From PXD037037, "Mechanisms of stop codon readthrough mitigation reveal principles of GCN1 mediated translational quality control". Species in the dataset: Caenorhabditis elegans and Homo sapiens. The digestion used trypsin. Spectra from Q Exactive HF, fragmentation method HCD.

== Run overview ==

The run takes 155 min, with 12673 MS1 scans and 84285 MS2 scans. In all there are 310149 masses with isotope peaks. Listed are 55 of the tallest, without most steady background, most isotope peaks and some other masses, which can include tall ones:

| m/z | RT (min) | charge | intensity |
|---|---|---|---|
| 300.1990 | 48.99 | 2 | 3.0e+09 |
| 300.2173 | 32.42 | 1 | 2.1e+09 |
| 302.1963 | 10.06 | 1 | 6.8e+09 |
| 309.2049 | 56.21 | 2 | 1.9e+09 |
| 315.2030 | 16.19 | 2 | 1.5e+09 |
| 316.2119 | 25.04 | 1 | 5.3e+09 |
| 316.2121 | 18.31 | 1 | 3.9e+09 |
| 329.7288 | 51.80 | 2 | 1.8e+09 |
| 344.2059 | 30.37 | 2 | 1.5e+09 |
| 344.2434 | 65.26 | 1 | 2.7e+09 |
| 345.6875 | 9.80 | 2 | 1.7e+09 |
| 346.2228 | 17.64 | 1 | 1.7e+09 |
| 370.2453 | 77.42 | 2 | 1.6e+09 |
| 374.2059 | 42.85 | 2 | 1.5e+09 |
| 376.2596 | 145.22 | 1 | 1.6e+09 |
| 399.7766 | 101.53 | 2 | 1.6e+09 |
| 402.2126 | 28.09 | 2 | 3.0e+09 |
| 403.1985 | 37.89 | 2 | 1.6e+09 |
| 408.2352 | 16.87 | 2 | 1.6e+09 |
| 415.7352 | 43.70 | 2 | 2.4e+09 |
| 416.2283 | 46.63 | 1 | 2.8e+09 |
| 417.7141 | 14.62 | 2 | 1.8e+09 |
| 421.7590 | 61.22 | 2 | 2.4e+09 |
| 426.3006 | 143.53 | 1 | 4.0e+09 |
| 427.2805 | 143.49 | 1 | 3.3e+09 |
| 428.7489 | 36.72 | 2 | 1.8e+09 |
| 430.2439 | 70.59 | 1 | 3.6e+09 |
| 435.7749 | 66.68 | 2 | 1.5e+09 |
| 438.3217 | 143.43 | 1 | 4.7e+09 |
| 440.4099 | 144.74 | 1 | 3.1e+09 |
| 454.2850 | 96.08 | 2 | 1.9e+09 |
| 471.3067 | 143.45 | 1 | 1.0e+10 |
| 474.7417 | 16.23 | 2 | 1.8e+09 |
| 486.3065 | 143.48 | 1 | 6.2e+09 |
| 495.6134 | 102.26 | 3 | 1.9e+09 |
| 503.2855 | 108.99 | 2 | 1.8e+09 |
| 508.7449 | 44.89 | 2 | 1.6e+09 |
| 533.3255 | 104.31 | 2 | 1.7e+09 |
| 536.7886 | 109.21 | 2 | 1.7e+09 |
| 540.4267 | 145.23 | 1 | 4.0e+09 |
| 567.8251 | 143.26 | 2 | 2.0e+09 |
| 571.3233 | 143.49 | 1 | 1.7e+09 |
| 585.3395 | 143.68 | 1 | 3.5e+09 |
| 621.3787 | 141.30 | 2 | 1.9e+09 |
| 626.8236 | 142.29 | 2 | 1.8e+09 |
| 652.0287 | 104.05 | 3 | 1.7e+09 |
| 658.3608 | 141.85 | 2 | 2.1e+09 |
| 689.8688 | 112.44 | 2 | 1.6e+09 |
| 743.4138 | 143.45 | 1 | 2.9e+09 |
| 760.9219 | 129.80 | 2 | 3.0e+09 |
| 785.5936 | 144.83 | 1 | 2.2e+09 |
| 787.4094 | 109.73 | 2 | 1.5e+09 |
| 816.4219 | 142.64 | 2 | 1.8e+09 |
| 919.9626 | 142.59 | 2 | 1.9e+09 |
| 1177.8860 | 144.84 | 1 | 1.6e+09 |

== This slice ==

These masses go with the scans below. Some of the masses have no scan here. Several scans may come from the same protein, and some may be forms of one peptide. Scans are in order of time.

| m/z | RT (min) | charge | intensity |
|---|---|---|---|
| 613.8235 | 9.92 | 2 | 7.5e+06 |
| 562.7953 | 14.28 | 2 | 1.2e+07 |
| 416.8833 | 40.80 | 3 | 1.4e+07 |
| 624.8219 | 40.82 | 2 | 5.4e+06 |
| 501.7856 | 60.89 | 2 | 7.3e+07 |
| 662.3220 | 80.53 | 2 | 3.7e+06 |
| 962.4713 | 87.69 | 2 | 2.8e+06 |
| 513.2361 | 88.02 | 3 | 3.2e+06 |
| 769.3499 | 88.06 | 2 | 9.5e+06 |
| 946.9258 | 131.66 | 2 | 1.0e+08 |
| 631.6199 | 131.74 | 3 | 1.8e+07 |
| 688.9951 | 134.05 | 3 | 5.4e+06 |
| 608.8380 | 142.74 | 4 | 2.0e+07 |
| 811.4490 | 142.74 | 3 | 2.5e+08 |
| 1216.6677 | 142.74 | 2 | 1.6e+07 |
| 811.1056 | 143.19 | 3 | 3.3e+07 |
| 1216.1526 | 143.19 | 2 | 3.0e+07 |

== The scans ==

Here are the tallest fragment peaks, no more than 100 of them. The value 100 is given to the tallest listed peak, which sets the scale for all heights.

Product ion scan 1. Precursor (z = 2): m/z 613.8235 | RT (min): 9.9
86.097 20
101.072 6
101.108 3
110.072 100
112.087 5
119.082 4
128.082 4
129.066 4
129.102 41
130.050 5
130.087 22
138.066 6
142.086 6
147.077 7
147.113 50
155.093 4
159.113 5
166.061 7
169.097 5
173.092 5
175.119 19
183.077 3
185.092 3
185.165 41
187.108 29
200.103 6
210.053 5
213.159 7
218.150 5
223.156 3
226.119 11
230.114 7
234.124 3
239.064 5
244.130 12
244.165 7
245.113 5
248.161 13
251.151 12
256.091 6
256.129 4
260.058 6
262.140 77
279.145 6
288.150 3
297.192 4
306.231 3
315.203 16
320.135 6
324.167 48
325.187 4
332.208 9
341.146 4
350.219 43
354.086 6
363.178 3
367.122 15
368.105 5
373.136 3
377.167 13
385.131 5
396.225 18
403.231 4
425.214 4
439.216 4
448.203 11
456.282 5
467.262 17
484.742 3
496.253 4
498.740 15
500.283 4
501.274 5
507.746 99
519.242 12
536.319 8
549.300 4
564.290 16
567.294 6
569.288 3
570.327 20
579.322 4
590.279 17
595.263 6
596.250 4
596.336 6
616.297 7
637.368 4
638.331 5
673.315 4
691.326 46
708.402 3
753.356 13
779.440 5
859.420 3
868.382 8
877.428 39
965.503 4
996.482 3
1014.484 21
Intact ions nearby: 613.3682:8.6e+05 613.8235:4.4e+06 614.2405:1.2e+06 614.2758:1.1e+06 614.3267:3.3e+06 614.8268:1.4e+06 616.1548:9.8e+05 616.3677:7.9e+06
Top candidate: VIHK(+58.01)TAAADDK
Confidence: 0.75
Source protein: Transcription factor BTF3 homolog (icd-1, Q18885), if the peptide is right
Peak assignments: 147.11: y1, 262.14: y2, 377.17: y3, 448.20: y4, 519.24: y5, 590.28: y6, 691.33: y7, 877.43: y8, 439.22: y8^2+, 1014.48: y9, 507.75: y9^2+, 564.29: y10^2+, 213.16: b2, 350.22: b3, 536.32: b4, 637.37: b5, 708.40: b6, 779.44: b7, 965.50: b9, 129.10: y1-H2O, 130.09: y1-NH3, 244.13: y2-H2O, 245.11: y2-NH3, 673.32: y7-H2O, 859.42: y8-H2O, 996.48: y9-H2O, 498.74: y9-H2O^2+, 332.21: b3-H2O, 185.17: a2, 173.09: internal TA, 223.16: internal IH-CO, 251.15: internal IH, 324.17: internal HK(+58.01), 373.14: internal AADD, 425.21: internal HK(+58.01)T, 496.25: internal HK(+58.01)TA, 86.10: Imm-L/I, 101.11: Imm-K, 110.07: Imm-H

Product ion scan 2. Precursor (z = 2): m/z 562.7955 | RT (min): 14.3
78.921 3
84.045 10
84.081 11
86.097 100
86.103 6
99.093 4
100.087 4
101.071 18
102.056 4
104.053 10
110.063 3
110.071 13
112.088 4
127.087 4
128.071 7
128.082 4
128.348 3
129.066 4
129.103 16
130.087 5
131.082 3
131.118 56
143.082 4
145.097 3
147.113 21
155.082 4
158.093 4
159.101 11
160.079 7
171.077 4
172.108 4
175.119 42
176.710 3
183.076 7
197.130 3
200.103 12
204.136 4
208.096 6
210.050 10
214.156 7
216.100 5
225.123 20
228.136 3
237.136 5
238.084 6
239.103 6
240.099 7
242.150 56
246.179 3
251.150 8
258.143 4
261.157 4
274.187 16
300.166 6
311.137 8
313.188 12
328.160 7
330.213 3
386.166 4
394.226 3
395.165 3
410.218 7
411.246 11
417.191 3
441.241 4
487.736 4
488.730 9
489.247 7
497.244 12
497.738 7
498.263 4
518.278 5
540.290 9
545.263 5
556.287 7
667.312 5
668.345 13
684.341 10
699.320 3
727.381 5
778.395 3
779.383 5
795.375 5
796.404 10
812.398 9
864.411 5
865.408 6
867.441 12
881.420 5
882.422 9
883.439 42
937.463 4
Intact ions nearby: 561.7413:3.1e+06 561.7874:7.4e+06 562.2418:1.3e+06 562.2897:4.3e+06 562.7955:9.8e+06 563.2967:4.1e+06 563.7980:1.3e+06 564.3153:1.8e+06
Top candidate: LQAQQEH(+15.99)VR
Confidence: 0.30
Source protein: Transcription factor BTF3 homolog (icd-1, Q18885), if the peptide is right
Peak assignments: 175.12: y1, 274.19: y2, 556.29: y4, 684.34: y5, 812.40: y6, 883.44: y7, 242.15: b2, 313.19: b3, 441.24: b4, 158.09: y1-NH3, 410.22: y3-NH3, 667.31: y5-NH3, 795.38: y6-NH3, 497.24: y8-H2O^2+, 497.74: y8-NH3^2+, 225.12: b2-NH3, 214.16: a2, 172.11: internal QA-CO, 200.10: internal QA, 328.16: internal QAQ, 386.17: internal QQE, 84.05: Imm-E-H2O, 86.10: Imm-L/I, 101.07: Imm-Q, 102.06: Imm-E, 110.07: Imm-H, 112.09: Imm-R-NH3

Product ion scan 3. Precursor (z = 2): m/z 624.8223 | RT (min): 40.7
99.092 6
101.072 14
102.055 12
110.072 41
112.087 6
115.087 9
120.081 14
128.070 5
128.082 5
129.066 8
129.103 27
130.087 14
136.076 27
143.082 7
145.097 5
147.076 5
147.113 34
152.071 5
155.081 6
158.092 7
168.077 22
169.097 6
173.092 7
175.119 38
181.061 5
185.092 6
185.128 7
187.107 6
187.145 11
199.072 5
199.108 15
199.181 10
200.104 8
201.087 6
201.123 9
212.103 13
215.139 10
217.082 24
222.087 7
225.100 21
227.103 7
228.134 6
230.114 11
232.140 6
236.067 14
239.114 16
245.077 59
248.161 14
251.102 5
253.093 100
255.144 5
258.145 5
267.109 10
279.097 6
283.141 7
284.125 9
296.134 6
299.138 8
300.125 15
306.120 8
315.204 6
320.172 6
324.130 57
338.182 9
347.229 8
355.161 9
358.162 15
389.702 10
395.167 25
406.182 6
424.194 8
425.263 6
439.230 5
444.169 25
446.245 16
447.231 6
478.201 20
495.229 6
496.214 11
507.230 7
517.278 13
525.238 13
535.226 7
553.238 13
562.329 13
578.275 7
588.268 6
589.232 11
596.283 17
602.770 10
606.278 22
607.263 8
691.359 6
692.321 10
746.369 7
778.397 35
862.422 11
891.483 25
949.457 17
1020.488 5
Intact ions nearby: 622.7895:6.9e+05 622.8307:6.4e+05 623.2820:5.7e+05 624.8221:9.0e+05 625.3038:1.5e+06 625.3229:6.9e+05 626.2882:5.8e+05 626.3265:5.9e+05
Top candidate: DEILSEHHIR
Confidence: 0.99
Source protein: Fatty acid-binding protein homolog 4 (lbp-4, Q23092)
Peak assignments: 175.12: y1, 425.26: y3, 691.36: y5, 778.40: y6, 389.70: y6^2+, 891.48: y7, 446.25: y7^2+, 245.08: b2, 358.16: b3, 158.09: y1-NH3, 217.08: a2, 102.06: Imm-E, 110.07: Imm-H, 112.09: Imm-R-NH3
Apparently also in the isolation window: GATASGLNMGNTR, charge 2, m/z 625.30; its peaks: 129.07: b2, 230.11: b3, 447.23: y4, 578.28: y5, 692.32: y6, 862.42: y8, 949.46: y9, 1020.49: y10

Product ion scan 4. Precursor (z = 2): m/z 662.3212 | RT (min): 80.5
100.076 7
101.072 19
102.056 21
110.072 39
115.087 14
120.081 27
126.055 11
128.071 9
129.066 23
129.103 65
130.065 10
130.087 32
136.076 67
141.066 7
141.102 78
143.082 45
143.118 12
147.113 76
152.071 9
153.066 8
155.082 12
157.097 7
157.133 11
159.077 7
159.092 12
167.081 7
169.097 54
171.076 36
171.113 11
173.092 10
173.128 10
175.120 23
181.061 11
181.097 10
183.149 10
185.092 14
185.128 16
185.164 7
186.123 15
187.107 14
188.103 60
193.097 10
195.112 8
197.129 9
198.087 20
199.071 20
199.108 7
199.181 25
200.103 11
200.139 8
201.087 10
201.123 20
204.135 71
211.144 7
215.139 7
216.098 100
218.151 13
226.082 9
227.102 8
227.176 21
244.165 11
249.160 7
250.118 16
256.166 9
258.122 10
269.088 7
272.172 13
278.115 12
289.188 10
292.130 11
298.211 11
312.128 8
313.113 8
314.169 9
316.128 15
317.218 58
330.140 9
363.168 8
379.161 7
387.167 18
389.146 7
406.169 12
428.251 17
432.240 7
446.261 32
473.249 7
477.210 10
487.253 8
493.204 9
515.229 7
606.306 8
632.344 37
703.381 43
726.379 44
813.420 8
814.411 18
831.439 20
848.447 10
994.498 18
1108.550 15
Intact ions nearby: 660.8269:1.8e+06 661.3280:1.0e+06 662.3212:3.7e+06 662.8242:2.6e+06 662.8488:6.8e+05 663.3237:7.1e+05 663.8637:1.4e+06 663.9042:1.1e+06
Top candidate: NTNYQAWELGK
Confidence: 0.99
Source protein: Fatty acid-binding protein homolog 4 (lbp-4, Q23092)
Peak assignments: 147.11: y1, 204.14: y2, 317.22: y3, 446.26: y4, 632.34: y5, 703.38: y6, 831.44: y7, 994.50: y8, 1108.55: y9, 216.10: b2, 330.14: b3, 493.20: b4, 129.10: y1-H2O, 130.09: y1-NH3, 186.12: y2-H2O, 187.11: y2-NH3, 428.25: y4-H2O, 813.42: y7-H2O, 814.41: y7-NH3, 198.09: b2-H2O, 199.07: b2-NH3, 312.13: b3-H2O, 313.11: b3-NH3, 188.10: a2, 143.12: internal LG-CO, 171.11: internal LG, 200.10: internal QA, 250.12: internal NY-CO, 258.12: internal AW, 278.12: internal NY, 292.13: internal YQ, 316.13: internal WE, 363.17: internal YQA, 379.16: internal TNY, 387.17: internal AWE, 477.21: internal NYQA, 515.23: internal QAWE, 101.07: Imm-Q, 102.06: Imm-E, 136.08: Imm-Y, 159.09: Imm-W

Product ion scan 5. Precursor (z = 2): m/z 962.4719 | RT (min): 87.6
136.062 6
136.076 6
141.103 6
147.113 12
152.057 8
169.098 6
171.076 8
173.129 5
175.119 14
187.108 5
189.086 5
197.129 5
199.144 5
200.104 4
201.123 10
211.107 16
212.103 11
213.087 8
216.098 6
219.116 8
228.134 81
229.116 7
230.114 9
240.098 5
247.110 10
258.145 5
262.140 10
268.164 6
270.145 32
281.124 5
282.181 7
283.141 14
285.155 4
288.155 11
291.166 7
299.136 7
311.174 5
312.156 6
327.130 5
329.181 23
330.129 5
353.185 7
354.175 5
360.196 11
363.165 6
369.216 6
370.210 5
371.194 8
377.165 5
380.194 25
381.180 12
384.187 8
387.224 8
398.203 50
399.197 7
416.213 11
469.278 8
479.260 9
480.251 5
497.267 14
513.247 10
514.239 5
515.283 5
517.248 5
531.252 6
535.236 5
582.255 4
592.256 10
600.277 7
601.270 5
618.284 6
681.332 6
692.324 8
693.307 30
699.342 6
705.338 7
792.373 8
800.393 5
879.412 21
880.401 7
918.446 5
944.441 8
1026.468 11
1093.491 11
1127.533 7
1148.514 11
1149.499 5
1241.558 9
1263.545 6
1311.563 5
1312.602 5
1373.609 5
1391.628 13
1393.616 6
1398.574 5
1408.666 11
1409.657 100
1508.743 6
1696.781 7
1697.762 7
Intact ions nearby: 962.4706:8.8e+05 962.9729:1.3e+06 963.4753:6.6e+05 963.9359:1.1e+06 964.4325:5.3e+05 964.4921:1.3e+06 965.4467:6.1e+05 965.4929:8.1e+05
Top candidate: VQTSVPANTFSVTGSADN(+0.98)K
Confidence: 0.99
Source protein: Transcription factor BTF3 homolog (icd-1, Q18885)
Peak assignments: 147.11: y1, 262.14: y2, 377.17: y3, 535.24: y5, 592.26: y6, 693.31: y7, 792.37: y8, 879.41: y9, 1026.47: y10, 1127.53: y11, 1241.56: y12, 1312.60: y13, 1409.66: y14, 705.34: y14^2+, 1508.74: y15, 1696.78: y17, 228.13: b2, 329.18: b3, 416.21: b4, 515.28: b5, 1391.63: y14-H2O, 211.11: b2-NH3, 311.17: b3-H2O, 312.16: b3-NH3, 398.20: b4-H2O, 497.27: b5-H2O, 141.10: internal PA-CO, 169.10: internal PA, 171.08: internal TS-H2O, 173.13: internal VT-CO, 187.11: internal SV, 189.09: internal TS, 197.13: internal VP, 201.12: internal VT, 212.10: internal QT-H2O, 216.10: internal NT, 230.11: internal QT, 258.15: internal VTG, 268.16: internal VPA, 270.15: internal TSV-H2O, 283.14: internal PAN, 288.16: internal TSV, 363.17: internal NTF, 384.19: internal PANT, 531.25: internal PANTF, 618.28: internal PANTFS

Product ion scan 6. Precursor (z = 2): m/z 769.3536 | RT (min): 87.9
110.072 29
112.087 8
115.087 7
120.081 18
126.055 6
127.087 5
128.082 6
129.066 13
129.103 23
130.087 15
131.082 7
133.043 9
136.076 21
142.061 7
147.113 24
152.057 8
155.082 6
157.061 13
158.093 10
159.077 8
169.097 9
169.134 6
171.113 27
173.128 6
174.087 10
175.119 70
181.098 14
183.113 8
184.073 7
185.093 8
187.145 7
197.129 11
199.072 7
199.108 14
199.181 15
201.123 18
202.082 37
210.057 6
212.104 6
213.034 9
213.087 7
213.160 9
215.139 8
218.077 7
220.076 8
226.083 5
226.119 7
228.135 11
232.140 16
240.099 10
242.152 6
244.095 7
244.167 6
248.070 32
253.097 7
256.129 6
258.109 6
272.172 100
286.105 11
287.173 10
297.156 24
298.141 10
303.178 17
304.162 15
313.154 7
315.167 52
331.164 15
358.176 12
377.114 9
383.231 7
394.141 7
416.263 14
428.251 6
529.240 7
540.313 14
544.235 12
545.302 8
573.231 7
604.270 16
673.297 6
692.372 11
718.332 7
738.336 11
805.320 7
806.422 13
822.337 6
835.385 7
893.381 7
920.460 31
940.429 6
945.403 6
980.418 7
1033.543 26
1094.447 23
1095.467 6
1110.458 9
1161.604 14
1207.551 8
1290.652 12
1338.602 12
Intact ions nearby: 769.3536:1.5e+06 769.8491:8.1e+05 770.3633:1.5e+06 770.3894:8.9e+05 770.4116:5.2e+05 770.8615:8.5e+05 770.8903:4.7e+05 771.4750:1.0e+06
Top candidate: SC(+57.02)EQLNNFELAGR
Confidence: 0.90
Source protein: RRM domain-containing protein (rbm-39, Q9N368)
Peak assignments: 175.12: y1, 232.14: y2, 303.18: y3, 416.26: y4, 545.30: y5, 692.37: y6, 806.42: y7, 920.46: y8, 1033.54: y9, 1161.60: y10, 1290.65: y11, 248.07: b2, 377.11: b3, 158.09: y1-NH3, 220.08: a2, 242.15: internal LAG, 112.09: Imm-R-NH3, 120.08: Imm-F, 133.04: Imm-C(cam)

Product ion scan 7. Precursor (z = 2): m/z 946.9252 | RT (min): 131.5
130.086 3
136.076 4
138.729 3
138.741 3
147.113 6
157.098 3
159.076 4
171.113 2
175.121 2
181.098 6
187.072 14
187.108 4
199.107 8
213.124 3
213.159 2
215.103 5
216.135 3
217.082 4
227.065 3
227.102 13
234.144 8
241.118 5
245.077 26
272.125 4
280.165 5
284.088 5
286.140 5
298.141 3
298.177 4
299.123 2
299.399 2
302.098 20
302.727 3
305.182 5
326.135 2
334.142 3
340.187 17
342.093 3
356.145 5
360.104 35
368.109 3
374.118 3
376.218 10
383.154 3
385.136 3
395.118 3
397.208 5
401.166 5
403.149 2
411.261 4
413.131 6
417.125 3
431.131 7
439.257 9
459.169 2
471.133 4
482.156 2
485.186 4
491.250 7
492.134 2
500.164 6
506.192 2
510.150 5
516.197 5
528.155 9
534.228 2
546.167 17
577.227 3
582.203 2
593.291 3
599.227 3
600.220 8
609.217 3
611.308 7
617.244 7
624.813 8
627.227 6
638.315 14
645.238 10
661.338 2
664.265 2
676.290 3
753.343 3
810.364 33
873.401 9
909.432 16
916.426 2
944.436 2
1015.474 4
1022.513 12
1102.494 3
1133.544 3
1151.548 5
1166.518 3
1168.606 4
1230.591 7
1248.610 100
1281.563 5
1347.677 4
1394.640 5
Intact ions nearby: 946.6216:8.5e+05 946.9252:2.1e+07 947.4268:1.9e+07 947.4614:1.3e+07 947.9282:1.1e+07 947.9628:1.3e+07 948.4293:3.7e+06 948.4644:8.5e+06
Top candidate: GEDEDVPELVGDFDAASK
Confidence: 0.99
Source protein: Transcription factor BTF3 homolog (icd-1, Q18885)
Peak assignments: 147.11: y1, 234.14: y2, 305.18: y3, 376.22: y4, 491.25: y5, 638.32: y6, 753.34: y7, 810.36: y8, 909.43: y9, 1022.51: y10, 1151.55: y11, 1248.61: y12, 624.81: y12^2+, 1347.68: y13, 187.07: b2, 302.10: b3, 546.17: b5, 645.24: b6, 130.09: y1-NH3, 216.14: y2-H2O, 1133.54: y11-H2O, 1230.59: y12-H2O, 284.09: b3-H2O, 413.13: b4-H2O, 528.16: b5-H2O, 627.23: b6-H2O, 159.08: a2, 617.24: a6, 157.10: internal VG, 187.11: internal DV-CO, 199.11: internal PE-CO, 213.16: internal LV, 215.10: internal DV, 217.08: internal ED-CO, 227.07: internal ED-H2O, 227.10: internal PE, 245.08: internal ED, 272.13: internal VGD, 334.14: internal FDA, 340.19: internal PEL, 342.09: internal DED-H2O, 360.10: internal DED, 374.12: internal EDE, 439.26: internal VPEL, 459.17: internal DEDV, 611.31: internal PELVGD

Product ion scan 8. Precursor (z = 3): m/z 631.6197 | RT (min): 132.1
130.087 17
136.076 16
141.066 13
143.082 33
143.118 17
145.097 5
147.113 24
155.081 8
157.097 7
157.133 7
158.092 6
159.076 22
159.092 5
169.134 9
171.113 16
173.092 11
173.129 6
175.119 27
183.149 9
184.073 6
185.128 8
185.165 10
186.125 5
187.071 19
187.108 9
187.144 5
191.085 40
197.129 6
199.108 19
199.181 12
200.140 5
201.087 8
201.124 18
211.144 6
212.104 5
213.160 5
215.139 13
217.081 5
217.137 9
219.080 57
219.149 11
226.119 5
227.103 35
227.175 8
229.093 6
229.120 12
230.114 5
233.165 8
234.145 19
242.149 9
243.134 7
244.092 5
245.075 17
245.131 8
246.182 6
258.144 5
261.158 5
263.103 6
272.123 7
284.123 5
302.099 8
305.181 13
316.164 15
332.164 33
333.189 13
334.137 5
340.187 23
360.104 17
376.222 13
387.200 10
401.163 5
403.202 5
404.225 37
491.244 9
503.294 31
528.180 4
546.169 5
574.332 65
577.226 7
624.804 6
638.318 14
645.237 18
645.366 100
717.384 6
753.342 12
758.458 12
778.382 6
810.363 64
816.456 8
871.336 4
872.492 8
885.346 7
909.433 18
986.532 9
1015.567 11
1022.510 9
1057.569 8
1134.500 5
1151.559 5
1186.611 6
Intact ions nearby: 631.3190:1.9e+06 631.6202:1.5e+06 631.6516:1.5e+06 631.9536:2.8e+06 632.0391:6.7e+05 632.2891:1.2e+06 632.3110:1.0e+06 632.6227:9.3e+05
Same neutral mass as scan 7, at another charge. The peaks in common include that scan's y5, y6, y7, y8, y9, y10, y11 and y12^2+.
Top candidate: GEDEDVPELVGDFDAASK
Confidence: 0.99
Source protein: Transcription factor BTF3 homolog (icd-1, Q18885)
Peak assignments: 147.11: y1, 234.15: y2, 305.18: y3, 376.22: y4, 491.24: y5, 638.32: y6, 753.34: y7, 810.36: y8, 909.43: y9, 1022.51: y10, 1151.56: y11, 624.80: y12^2+, 187.07: b2, 302.10: b3, 546.17: b5, 645.24: b6, 871.34: b8, 130.09: y1-NH3, 159.08: a2, 212.10: internal AAS-H2O, 230.11: internal AAS, 272.12: internal VGD, 340.19: internal PEL, 360.10: internal DED

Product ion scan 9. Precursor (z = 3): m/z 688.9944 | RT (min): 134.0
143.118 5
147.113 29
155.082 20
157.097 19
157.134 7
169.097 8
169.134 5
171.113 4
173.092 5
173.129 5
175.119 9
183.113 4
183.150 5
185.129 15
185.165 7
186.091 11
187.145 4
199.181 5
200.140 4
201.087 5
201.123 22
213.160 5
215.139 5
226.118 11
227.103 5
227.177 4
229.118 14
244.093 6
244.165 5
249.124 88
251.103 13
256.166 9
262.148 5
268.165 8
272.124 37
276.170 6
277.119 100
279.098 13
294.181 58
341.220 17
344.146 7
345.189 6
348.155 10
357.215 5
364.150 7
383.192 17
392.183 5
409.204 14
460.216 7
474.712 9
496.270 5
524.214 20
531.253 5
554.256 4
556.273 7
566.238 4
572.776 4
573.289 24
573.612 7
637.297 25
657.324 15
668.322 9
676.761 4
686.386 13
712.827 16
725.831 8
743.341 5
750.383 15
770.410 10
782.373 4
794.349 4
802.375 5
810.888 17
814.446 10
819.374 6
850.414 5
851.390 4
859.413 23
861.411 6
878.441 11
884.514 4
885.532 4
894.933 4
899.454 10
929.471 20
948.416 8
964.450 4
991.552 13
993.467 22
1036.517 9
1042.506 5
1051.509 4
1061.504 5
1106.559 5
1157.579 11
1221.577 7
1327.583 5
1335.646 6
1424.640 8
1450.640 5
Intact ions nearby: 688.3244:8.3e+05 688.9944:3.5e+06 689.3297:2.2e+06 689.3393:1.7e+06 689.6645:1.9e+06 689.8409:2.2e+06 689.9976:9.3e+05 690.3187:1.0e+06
Top candidate: FEAPGLDGNQHEITFDFK
Confidence: 0.99
Source protein: Fatty acid-binding protein homolog 4 (lbp-4, Q23092)
Peak assignments: 147.11: y1, 294.18: y2, 409.20: y3, 556.27: y4, 657.32: y5, 770.41: y6, 899.45: y7, 1036.52: y8, 1335.65: y11, 668.32: y11^2+, 725.83: y12^2+, 782.37: y13^2+, 810.89: y14^2+, 859.41: y15^2+, 894.93: y16^2+, 277.12: b2, 348.16: b3, 276.17: y2-H2O, 392.18: y3-NH3, 802.38: y14-NH3^2+, 850.41: y15-H2O^2+, 249.12: a2, 226.12: internal APG, 268.17: internal PGL, 364.15: internal TFD, 383.19: internal PGLD, 554.26: internal PGLDGN
Apparently also in the isolation window: GVDLDQLLDM(+15.99)SR, charge 2, m/z 689.34; its peaks: 157.10: b2, 175.12: y1, 272.12: b3, 524.21: y4, 637.30: y5, 750.38: y6, 878.44: y7, 993.47: y8, 1106.56: y9, 1221.58: y10

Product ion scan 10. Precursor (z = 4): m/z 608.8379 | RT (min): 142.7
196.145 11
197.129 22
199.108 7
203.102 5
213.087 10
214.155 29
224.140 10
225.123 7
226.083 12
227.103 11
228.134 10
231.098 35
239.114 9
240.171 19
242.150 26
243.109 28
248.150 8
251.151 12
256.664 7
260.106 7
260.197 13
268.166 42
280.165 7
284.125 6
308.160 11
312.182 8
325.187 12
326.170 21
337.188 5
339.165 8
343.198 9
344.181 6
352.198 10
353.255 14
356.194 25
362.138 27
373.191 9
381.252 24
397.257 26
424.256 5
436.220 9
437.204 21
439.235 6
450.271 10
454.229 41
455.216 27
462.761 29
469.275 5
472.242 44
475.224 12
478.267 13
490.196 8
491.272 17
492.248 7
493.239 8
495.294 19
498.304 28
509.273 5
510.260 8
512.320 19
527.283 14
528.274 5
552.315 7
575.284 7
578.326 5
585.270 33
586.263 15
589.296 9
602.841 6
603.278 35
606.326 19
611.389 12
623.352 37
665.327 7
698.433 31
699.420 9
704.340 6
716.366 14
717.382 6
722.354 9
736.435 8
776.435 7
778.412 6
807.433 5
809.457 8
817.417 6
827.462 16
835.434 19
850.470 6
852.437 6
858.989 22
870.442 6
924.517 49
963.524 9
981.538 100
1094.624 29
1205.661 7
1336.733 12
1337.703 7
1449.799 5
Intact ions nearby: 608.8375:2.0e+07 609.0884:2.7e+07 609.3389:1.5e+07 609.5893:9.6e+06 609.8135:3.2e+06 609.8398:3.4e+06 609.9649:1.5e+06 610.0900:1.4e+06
Top candidate: QITEMLPGILNQLGPESLTHLK
Confidence: 0.99
Source protein: Transcription factor BTF3 homolog (icd-1, Q18885)
Peak assignments: 260.20: y2, 397.26: y3, 498.30: y4, 611.39: y5, 827.46: y7, 924.52: y8, 462.76: y8^2+, 981.54: y9, 491.27: y9^2+, 1094.62: y10, 1336.73: y12, 1449.80: y13, 858.99: y16^2+, 242.15: b2, 343.20: b3, 472.24: b4, 603.28: b5, 716.37: b6, 870.44: b8, 809.46: y7-H2O, 963.52: y9-H2O, 1205.66: y11-NH3, 602.84: y11-H2O^2+, 850.47: y16-NH3^2+, 224.14: b2-H2O, 225.12: b2-NH3, 325.19: b3-H2O, 326.17: b3-NH3, 454.23: b4-H2O, 455.22: b4-NH3, 585.27: b5-H2O, 852.44: b8-H2O, 214.16: a2, 575.28: a5, 199.11: internal PE-CO, 203.10: internal TE-CO, 213.09: internal TE-H2O, 227.10: internal PE, 228.13: internal LN, 231.10: internal TE, 239.11: internal TH, 243.11: internal NQ, 251.15: internal HL, 268.17: internal LPG, 284.13: internal GPE, 344.18: internal ITE, 352.20: internal LTH, 356.19: internal LNQ, 362.14: internal TEM, 381.25: internal LPGI, 469.28: internal ILNQ, 475.22: internal ITEM, 495.29: internal PGILN, 623.35: internal PGILNQ, 665.33: internal PESLTH

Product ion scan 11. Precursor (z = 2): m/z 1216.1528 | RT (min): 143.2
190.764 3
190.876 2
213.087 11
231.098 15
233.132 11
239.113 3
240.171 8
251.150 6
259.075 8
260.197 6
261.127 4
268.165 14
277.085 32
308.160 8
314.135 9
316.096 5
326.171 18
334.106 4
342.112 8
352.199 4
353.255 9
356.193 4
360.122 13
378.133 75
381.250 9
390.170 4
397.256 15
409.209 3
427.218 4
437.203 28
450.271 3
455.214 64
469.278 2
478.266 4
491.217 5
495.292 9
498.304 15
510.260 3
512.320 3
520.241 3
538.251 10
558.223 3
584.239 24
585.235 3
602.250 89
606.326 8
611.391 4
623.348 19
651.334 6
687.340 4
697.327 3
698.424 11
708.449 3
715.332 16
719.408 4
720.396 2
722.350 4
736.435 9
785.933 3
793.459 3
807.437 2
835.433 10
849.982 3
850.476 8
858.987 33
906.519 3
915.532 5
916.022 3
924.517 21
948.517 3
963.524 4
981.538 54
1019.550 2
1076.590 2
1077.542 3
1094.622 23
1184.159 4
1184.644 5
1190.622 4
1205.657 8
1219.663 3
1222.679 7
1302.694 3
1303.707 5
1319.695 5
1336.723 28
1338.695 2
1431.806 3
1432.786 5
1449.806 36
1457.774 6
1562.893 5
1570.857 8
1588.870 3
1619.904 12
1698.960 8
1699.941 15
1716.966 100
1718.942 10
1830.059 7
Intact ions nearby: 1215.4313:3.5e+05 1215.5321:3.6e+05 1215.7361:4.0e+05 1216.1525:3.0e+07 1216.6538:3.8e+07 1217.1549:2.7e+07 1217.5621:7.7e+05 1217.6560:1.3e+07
Relative to scan 10, the neutral mass is about 1.03 Da lighter. Recurring here: that scan's y4, y5, y8, y9, y10, y12, y13 and y16^2+. Moved by the same mass: scan 10's b5 to 602.25, b6 to 715.33.
Top candidate: (-17.03)-QITEM(+15.99)LPGILNQLGPESLTHLK
Confidence: 0.99
Source protein: Transcription factor BTF3 homolog (icd-1, Q18885)
Peak assignments: 260.20: y2, 397.26: y3, 498.30: y4, 611.39: y5, 698.42: y6, 924.52: y8, 981.54: y9, 1094.62: y10, 1222.68: y11, 1336.72: y12, 1449.81: y13, 1562.89: y14, 1619.90: y15, 1716.97: y16, 858.99: y16^2+, 1830.06: y17, 915.53: y17^2+, 326.17: b3, 455.21: b4, 602.25: b5, 715.33: b6, 963.52: y9-H2O, 1205.66: y11-NH3, 1319.70: y12-NH3, 1431.81: y13-H2O, 1432.79: y13-NH3, 1698.96: y16-H2O, 1699.94: y16-NH3, 849.98: y16-H2O^2+, 850.48: y16-NH3^2+, 308.16: b3-H2O, 437.20: b4-H2O, 538.25: b5-CH4SO, 584.24: b5-H2O, 651.33: b6-CH4SO, 697.33: b6-H2O, 1077.54: b20-H2O^2+, 427.22: a4, 687.34: a6, 213.09: internal TE-H2O, 231.10: internal TE, 233.13: internal M(+15.99)L-CO, 239.11: internal TH, 251.15: internal HL, 259.08: internal EM(+15.99)-H2O, 261.13: internal M(+15.99)L, 268.17: internal LPG, 277.09: internal EM(+15.99), 314.14: internal PES, 352.20: internal LTH, 356.19: internal LNQ, 360.12: internal TEM(+15.99)-H2O, 378.13: internal TEM(+15.99), 381.25: internal LPGI, 390.17: internal EM(+15.99)L, 469.28: internal ILNQ, 491.22: internal ITEM(+15.99), 495.29: internal PGILN, 623.35: internal PGILNQ

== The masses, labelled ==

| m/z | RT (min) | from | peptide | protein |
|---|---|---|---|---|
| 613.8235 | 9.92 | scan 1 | VIHK(+58.01)TAAADDK (uncertain) | icd-1, if the peptide is right |
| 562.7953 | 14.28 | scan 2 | LQAQQEH(+15.99)VR (only a guess) | icd-1, if the peptide is right |
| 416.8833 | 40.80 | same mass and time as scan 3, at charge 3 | DEILSEHHIR | lbp-4 |
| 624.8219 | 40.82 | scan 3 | DEILSEHHIR | lbp-4 |
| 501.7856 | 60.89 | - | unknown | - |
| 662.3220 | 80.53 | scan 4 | NTNYQAWELGK | lbp-4 |
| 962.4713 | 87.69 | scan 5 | VQTSVPANTFSVTGSADN(+0.98)K | icd-1 |
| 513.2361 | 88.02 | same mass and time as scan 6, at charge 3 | SC(+57.02)EQLNNFELAGR | rbm-39 |
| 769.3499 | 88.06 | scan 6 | SC(+57.02)EQLNNFELAGR | rbm-39 |
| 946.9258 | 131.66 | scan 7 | GEDEDVPELVGDFDAASK | icd-1 |
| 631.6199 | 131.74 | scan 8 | GEDEDVPELVGDFDAASK | icd-1 |
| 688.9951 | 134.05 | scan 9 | FEAPGLDGNQHEITFDFK | lbp-4 |
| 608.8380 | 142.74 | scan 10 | QITEMLPGILNQLGPESLTHLK | icd-1 |
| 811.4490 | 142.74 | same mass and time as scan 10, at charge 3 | QITEMLPGILNQLGPESLTHLK | icd-1 |
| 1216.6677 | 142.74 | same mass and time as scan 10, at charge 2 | QITEMLPGILNQLGPESLTHLK | icd-1 |
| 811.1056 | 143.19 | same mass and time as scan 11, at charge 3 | (-17.03)-QITEM(+15.99)LPGILNQLGPESLTHLK | icd-1 |
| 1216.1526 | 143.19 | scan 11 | (-17.03)-QITEM(+15.99)LPGILNQLGPESLTHLK | icd-1 |

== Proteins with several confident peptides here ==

- Scans 3, 4 and 9: 3 peptides of Fatty acid-binding protein homolog 4 (lbp-4, Q23092). These scans cover residues 64-74 and 76-103 of its 145 residues.
- Scans 5, 7, 8, 10 and 11: 3 peptides of Transcription factor BTF3 homolog (icd-1, Q18885). These scans cover residues 81-121 and 136-153 of its 161 residues. Scans 1 and 2 may belong here too.